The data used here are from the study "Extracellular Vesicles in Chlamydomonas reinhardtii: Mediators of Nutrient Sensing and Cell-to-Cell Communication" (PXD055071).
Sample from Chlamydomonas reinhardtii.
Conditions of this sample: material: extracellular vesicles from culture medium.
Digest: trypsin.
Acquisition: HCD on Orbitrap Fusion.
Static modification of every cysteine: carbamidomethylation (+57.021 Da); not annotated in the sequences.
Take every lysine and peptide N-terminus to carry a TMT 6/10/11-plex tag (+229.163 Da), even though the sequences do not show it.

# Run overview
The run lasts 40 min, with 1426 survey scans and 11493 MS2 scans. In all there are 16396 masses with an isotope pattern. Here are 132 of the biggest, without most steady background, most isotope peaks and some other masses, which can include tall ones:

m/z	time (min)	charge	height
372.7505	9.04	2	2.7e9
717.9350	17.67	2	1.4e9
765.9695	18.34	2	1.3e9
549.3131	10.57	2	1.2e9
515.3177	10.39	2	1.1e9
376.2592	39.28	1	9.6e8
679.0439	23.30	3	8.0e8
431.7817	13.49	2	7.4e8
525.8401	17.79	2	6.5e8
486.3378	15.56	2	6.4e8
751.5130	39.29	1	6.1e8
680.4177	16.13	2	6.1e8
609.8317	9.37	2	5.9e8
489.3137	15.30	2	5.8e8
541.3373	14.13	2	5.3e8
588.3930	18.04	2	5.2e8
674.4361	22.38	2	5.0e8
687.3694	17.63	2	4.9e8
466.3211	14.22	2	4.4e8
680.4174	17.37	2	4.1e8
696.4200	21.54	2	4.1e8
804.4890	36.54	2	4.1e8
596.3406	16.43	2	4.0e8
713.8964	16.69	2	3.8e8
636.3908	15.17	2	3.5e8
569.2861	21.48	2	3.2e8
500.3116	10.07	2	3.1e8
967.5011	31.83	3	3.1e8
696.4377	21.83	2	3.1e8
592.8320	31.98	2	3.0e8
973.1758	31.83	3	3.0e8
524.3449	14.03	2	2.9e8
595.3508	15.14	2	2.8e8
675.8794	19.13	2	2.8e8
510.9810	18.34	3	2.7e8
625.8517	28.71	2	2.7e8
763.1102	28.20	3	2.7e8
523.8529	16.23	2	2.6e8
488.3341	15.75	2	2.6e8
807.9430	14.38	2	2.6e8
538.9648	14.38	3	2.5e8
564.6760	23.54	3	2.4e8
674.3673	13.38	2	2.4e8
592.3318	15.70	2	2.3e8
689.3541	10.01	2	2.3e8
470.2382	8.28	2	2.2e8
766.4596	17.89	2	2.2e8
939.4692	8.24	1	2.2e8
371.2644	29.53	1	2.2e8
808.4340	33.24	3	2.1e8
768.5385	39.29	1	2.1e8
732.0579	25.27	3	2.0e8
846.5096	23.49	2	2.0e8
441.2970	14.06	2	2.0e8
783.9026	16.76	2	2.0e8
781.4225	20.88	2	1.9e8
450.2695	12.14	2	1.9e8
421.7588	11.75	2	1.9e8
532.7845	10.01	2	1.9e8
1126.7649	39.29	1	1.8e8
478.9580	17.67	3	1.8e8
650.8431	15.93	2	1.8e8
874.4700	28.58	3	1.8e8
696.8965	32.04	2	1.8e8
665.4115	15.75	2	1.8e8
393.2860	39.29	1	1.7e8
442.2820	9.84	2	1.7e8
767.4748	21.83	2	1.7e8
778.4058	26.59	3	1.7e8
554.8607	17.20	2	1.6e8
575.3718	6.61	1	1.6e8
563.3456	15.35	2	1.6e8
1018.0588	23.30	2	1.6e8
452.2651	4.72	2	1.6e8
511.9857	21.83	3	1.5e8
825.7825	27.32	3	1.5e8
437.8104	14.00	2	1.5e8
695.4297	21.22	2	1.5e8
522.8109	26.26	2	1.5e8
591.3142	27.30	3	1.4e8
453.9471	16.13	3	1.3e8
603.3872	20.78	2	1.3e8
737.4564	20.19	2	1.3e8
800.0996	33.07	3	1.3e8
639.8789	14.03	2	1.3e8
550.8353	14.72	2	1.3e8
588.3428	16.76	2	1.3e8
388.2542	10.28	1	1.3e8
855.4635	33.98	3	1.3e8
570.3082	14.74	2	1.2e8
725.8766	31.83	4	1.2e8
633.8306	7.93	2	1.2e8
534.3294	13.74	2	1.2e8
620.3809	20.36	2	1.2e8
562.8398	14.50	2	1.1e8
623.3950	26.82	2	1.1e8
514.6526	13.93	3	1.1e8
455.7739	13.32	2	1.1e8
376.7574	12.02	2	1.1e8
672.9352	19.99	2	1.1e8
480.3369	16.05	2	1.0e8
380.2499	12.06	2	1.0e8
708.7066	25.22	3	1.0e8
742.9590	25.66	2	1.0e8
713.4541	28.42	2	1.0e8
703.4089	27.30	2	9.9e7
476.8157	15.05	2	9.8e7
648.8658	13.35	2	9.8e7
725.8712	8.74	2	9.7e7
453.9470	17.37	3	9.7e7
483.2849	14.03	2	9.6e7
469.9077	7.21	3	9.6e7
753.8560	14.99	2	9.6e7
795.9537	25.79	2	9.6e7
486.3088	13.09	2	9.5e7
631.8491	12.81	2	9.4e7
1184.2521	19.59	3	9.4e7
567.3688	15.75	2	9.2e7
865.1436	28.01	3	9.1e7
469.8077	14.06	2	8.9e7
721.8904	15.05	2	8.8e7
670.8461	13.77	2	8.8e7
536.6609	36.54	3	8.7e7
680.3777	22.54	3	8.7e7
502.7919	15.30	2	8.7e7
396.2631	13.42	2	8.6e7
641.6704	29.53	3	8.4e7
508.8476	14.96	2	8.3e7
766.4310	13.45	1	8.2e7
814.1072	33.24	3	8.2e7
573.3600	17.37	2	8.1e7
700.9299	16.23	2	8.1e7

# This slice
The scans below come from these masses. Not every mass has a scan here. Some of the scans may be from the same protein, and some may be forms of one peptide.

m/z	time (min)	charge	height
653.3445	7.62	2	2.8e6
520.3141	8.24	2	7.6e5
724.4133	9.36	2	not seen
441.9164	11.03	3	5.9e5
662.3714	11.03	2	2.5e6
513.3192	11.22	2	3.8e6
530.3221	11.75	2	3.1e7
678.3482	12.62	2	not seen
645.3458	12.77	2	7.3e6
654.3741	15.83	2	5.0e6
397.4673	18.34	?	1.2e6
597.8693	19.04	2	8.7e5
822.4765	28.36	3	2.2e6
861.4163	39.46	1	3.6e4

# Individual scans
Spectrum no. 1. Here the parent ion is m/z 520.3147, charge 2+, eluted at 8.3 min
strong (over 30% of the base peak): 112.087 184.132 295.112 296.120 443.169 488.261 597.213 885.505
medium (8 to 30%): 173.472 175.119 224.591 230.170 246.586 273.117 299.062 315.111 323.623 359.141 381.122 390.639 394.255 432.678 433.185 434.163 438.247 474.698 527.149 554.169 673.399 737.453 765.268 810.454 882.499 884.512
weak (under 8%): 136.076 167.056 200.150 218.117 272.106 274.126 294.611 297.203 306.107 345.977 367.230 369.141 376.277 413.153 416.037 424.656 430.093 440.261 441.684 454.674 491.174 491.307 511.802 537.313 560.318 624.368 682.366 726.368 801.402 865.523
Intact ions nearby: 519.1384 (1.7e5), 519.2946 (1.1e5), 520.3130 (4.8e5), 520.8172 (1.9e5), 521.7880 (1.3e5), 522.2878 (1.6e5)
Peak labels: 112.087 -> immonium R-NH3, 175.119 -> y1+, 230.170 -> whole tag, 367.230 -> b1+, 511.802 -> parent-NH3++, 560.318 -> y5+, 624.368 -> b4+, 673.399 -> y6+, 737.453 -> b5+, 865.523 -> b6+
Leading candidate: HLSGLQR
Confidence: strong

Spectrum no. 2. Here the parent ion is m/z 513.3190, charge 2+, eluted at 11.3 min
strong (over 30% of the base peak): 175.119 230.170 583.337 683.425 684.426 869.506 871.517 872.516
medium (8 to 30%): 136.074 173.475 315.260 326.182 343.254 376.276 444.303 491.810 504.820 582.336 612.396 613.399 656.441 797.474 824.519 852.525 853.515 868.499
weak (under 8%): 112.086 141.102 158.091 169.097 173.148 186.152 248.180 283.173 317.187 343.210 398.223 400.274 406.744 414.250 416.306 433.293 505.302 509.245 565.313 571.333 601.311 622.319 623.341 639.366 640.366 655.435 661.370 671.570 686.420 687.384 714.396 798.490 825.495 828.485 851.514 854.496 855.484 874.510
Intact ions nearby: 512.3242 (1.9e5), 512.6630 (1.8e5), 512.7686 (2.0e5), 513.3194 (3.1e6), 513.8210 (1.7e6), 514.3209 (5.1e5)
Peak labels: 112.086 -> immonium R-NH3, 158.091 -> y1-NH3+, 175.119 -> y1+, 230.170 -> whole tag, 315.260 -> a1+, 326.182 -> y3-NH3+, 343.210 -> y3+, 343.254 -> b1+, 414.250 -> y4+, 416.306 -> a2+, 444.303 -> b2+, 565.313 -> y6-NH3+, 582.336 -> y6+, 612.396 -> b4+, 655.435 -> a5+, 683.425 -> b5+, 851.514 -> b7+
Leading candidate: LTPAAPAR
Confidence: strong

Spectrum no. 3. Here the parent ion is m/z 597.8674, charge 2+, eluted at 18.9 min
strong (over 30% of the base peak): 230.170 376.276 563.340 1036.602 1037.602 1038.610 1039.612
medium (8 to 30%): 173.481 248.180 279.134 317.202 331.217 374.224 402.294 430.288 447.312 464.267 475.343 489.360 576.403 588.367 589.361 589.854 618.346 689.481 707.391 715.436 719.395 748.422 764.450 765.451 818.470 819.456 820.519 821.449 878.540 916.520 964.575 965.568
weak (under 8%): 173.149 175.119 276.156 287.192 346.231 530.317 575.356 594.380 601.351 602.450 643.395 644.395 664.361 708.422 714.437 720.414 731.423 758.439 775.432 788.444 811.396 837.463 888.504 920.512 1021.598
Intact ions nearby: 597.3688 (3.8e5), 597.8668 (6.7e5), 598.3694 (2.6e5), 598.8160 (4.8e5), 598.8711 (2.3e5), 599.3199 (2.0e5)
Peak labels: 230.170 -> whole tag, 317.202 -> b1+, 376.276 -> y1+, 402.294 -> a2+, 430.288 -> b2+, 447.312 -> y2+, 589.361 -> parent-NH3++, 594.380 -> y3+, 601.351 -> b4+, 708.422 -> y4+, 748.422 -> b5+, 765.451 -> y5+, 819.456 -> b6+, 878.540 -> y6+
Leading candidate: SIGNFAK
Confidence: very strong

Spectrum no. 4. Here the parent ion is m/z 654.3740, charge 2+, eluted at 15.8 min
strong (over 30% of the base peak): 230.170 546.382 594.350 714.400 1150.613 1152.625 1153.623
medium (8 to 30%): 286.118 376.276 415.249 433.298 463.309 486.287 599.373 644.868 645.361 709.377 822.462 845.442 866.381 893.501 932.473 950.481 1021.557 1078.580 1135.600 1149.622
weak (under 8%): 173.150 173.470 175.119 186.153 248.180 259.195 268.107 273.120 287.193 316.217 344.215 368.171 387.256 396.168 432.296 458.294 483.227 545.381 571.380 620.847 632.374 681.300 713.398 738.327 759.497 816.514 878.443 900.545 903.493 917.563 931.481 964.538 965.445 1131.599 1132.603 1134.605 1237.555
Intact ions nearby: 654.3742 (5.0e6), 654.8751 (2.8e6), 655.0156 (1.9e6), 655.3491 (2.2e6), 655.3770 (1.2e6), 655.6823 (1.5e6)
Peak labels: 230.170 -> whole tag, 259.195 -> a1+, 287.193 -> b1+, 316.217 -> a2+, 344.215 -> b2+, 376.276 -> y1+, 387.256 -> a3+, 415.249 -> b3+, 458.294 -> a4+, 463.309 -> y2+, 486.287 -> b4+, 571.380 -> a5+, 594.350 -> y3+, 599.373 -> b5+, 709.377 -> y4+, 714.400 -> b6+, 822.462 -> y5+, 845.442 -> b7+, 893.501 -> y6+, 932.473 -> b8+, 964.538 -> y7+, 1021.557 -> y8+
Leading candidate: GGAALDMSK
Confidence: very strong

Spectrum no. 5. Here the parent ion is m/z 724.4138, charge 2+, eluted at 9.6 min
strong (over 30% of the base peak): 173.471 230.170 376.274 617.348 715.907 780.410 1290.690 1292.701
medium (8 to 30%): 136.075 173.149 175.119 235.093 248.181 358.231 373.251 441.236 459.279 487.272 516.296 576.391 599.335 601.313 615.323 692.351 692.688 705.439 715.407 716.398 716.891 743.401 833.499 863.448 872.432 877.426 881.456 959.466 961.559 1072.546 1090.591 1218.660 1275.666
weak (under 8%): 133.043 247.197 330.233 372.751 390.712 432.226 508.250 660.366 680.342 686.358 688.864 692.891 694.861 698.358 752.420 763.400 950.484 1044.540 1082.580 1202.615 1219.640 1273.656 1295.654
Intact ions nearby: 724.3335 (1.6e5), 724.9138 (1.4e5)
Peak labels: 230.170 -> whole tag, 330.233 -> a1+, 358.231 -> b1+, 376.274 -> y1+, 459.279 -> a2+, 487.272 -> b2+, 576.391 -> y3+, 615.323 -> b3+, 705.439 -> y4+, 715.407 -> parent-H2O++, 715.907 -> parent-NH3++, 743.401 -> b4+, 833.499 -> y5+, 872.432 -> b5+, 959.466 -> b6+, 961.559 -> y6+, 1072.546 -> b7+, 1090.591 -> y7+
Leading candidate: QEQQESIK
Confidence: very strong

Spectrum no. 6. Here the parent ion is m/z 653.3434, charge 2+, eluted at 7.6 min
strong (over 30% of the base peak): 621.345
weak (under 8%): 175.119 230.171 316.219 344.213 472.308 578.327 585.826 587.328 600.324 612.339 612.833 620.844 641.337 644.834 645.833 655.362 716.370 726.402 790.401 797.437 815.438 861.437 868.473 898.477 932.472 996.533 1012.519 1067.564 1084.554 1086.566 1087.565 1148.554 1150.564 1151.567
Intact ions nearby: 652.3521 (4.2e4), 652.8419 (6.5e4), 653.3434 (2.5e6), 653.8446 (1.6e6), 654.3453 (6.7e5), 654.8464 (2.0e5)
Peak labels: 175.119 -> y1+, 230.171 -> whole tag, 316.219 -> a1+, 344.213 -> b1+, 587.328 -> y6+, 621.345 -> parent-CH4SO++, 644.834 -> parent-NH3++, 655.362 -> b4-CH4SO+, 716.370 -> y7+, 726.402 -> b5-CH4SO+, 790.401 -> b5+, 797.437 -> b6-CH4SO+, 815.438 -> y8+, 861.437 -> b6+, 868.473 -> b7-CH4SO+, 898.477 -> y9-CH4SO+, 932.472 -> b7+, 996.533 -> b8-CH4SO+, 1067.564 -> b9-CH4SO+
Leading candidate: NM[Oxidation]VEAAAQAR
Confidence: strong

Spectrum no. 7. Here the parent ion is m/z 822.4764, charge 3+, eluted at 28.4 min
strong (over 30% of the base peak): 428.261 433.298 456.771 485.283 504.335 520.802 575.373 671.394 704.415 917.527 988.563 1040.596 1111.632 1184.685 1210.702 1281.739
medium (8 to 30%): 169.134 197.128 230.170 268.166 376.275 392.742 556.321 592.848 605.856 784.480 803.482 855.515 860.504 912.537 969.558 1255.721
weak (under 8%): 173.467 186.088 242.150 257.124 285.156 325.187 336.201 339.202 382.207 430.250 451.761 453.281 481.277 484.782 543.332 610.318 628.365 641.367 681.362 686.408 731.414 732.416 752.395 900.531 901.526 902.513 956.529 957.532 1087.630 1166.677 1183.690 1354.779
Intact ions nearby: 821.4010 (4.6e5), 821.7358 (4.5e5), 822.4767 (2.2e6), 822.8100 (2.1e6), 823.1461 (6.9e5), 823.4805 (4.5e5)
Peak labels: 169.134 -> int(PV-CO), 186.088 -> int(AGG), 197.128 -> int(PV), 230.170 -> whole tag, 242.150 -> int(LQ), 257.124 -> int(AGGA), 268.166 -> int(VAP), 285.156 -> int(VAGG), 325.187 -> int(PVAG), 339.202 -> int(AVAP), 376.275 -> y1+, 382.207 -> int(PVAGG), 430.250 -> b2+, 433.298 -> y2+, 481.277 -> int(PVAGGV), 504.335 -> y3+, 543.332 -> b3+, 575.373 -> y4+, 592.848 -> y11++, 628.365 -> y12++, 671.394 -> b4+, 686.408 -> y5-H2O+, 704.415 -> y5+, 784.480 -> b5+, 803.482 -> y6+, 855.515 -> b6+, 860.504 -> y7+, 912.537 -> b7+, 917.527 -> y8+, 969.558 -> b8+, 988.563 -> y9+, 1040.596 -> b9+, 1087.630 -> y10+, 1111.632 -> b10+, 1166.677 -> y11-H2O+, 1184.685 -> y11+, 1210.702 -> b11+, 1255.721 -> y12+, 1281.739 -> b12+
Leading candidate: AELQLAGGAAVAPVAGGVEAAGK
Confidence: very strong

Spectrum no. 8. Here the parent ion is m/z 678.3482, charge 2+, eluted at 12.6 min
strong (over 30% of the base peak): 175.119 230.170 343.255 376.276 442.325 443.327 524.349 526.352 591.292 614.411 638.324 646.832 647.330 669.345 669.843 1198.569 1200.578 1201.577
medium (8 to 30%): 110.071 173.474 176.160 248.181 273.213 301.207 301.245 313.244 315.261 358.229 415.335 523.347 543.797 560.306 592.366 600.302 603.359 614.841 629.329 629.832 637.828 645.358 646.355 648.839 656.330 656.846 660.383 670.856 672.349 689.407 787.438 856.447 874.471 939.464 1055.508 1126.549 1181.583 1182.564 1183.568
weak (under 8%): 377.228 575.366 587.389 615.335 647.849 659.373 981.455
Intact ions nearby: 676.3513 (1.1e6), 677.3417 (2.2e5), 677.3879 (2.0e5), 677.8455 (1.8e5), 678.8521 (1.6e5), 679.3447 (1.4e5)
Peak labels: 175.119 -> y1+, 230.170 -> whole tag, 273.213 -> a1+, 301.207 -> b1+, 358.229 -> b2+, 560.306 -> b3+, 659.373 -> b4+, 669.345 -> parent-H2O++, 669.843 -> parent-NH3++, 787.438 -> b5+, 856.447 -> b6-H2O+, 874.471 -> b6+, 981.455 -> y8-NH3+, 1055.508 -> y9+, 1181.583 -> b9+
Leading candidate: AGW[Oxidation]VQSYGSR
Confidence: moderate

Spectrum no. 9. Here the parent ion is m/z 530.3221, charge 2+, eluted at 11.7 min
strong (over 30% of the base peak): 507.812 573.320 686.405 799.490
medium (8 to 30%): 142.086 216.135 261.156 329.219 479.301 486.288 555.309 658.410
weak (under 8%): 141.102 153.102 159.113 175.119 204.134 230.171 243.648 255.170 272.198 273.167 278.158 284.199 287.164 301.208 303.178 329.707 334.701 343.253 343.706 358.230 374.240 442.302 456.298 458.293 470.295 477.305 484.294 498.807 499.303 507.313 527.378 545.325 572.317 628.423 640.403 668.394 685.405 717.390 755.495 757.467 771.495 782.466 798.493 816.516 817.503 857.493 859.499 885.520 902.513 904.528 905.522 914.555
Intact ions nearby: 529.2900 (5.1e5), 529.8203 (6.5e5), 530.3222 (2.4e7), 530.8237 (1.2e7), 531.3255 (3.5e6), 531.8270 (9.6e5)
Peak labels: 175.119 -> y1+, 230.171 -> whole tag, 303.178 -> y2+, 343.253 -> b1+, 527.378 -> b3+, 628.423 -> b4+, 717.390 -> y6+, 757.467 -> b5+, 885.520 -> b6+
Leading candidate: IIATEQR
Confidence: strong

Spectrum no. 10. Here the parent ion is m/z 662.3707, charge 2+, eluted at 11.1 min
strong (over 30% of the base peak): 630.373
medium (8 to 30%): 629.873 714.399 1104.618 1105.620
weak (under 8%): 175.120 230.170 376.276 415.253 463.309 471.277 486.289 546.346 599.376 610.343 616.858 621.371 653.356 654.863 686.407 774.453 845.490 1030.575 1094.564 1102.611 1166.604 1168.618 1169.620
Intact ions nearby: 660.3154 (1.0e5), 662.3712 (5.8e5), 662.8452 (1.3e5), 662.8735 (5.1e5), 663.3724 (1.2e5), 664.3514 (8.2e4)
Relative to scan 4, this peptide measures about 15.99 Da heavier. Recurring here: scan 4's b3+, b4+, b5+, b6+, y1+ and y2+. Moved by the same mass: scan 4's y3+ to 610.343.
Peak labels: 230.170 -> whole tag, 376.276 -> y1+, 415.253 -> b3+, 463.309 -> y2+, 486.289 -> b4+, 546.346 -> y3-CH4SO+, 599.376 -> b5+, 610.343 -> y3+, 630.373 -> parent-CH4SO++, 686.407 -> a6+, 714.399 -> b6+, 774.453 -> y5-CH4SO+, 845.490 -> y6-CH4SO+
Leading candidate: GGAALDM[Oxidation]SK
Confidence: strong

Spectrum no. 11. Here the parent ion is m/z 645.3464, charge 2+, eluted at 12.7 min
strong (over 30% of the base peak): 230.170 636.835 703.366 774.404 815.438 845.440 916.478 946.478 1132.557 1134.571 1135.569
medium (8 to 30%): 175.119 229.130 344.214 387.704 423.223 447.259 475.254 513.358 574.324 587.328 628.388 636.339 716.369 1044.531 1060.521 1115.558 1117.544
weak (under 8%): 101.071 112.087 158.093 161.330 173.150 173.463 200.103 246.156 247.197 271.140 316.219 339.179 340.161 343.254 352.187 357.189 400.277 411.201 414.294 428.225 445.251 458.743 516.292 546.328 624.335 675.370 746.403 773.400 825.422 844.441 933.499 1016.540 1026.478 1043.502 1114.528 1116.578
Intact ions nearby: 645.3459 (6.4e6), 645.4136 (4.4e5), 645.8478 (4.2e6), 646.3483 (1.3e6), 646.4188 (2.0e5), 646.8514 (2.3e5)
Relative to scan 6, the neutral mass is about 15.99 Da lighter. The peaks in common include scan 6's b1+, y1+, y6+, y7+ and y8+. Moved by the same mass: that scan's b5+ to 774.404, b6+ to 845.440, b7+ to 916.478.
Peak labels: 101.071 -> immonium Q, 112.087 -> immonium R-NH3, 158.093 -> y1-NH3+, 175.119 -> y1+, 200.103 -> int(AQ), 229.130 -> y2-NH3+, 230.170 -> whole tag, 246.156 -> y2+, 271.140 -> int(AAQ), 316.219 -> a1+, 344.214 -> b1+, 357.189 -> y3-NH3+, 428.225 -> y4-NH3+, 445.251 -> y4+, 447.259 -> a2+, 475.254 -> b2+, 516.292 -> y5+, 546.328 -> a3+, 574.324 -> b3+, 587.328 -> y6+, 636.339 -> parent-H2O++, 636.835 -> parent-NH3++, 675.370 -> a4+, 703.366 -> b4+, 716.369 -> y7+, 746.403 -> a5+, 774.404 -> b5+, 815.438 -> y8+, 845.440 -> b6+, 916.478 -> b7+, 946.478 -> y9+, 1016.540 -> a8+, 1044.531 -> b8+
Leading candidate: NMVEAAAQAR
Confidence: very strong

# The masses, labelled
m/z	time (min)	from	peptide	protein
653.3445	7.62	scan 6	NM[Oxidation]VEAAAQAR	5-methyltetrahydropteroyltriglutamate--homocysteine S-methyltransferase (A8JH37)
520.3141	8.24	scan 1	HLSGLQR	5-methyltetrahydropteroyltriglutamate--homocysteine S-methyltransferase (A8JH37)
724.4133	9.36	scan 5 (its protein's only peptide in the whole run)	QEQQESIK	Nephrocystin 3-like N-terminal domain-containing protein (A0A2K3D2H6) (rests on one peptide)
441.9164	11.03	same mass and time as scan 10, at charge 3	GGAALDM[Oxidation]SK	5-methyltetrahydropteroyltriglutamate--homocysteine S-methyltransferase (A8JH37)
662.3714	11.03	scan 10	GGAALDM[Oxidation]SK	5-methyltetrahydropteroyltriglutamate--homocysteine S-methyltransferase (A8JH37)
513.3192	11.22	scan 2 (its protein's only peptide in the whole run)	LTPAAPAR	phosphoribosylglycinamide formyltransferase 1 (A0A2K3D664) (rests on one peptide)
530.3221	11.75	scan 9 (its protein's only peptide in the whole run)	IIATEQR	PsbP C-terminal domain-containing protein (A8IKE6) (rests on one peptide)
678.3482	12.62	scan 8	AGW[Oxidation]VQSYGSR (uncertain)	5-methyltetrahydropteroyltriglutamate--homocysteine S-methyltransferase (A8JH37), if the peptide is right
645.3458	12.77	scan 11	NMVEAAAQAR	5-methyltetrahydropteroyltriglutamate--homocysteine S-methyltransferase (A8JH37)
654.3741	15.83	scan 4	GGAALDMSK	5-methyltetrahydropteroyltriglutamate--homocysteine S-methyltransferase (A8JH37)
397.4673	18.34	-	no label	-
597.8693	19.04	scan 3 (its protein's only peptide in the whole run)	SIGNFAK	Protein kinase domain-containing protein (A0A2K3CYC2) (rests on one peptide)
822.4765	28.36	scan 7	AELQLAGGAAVAPVAGGVEAAGK	5-methyltetrahydropteroyltriglutamate--homocysteine S-methyltransferase (A8JH37)
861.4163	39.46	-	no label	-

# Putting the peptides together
- Scans 1, 4, 6, 7, 10 and 11: 4 peptides of 5-methyltetrahydropteroyltriglutamate--homocysteine S-methyltransferase (CHLRE_03g180750v5, A8JH37). These scans cover residues 87-93, 100-108 and 765-797 of its 815 residues. Scan 8 may belong here too.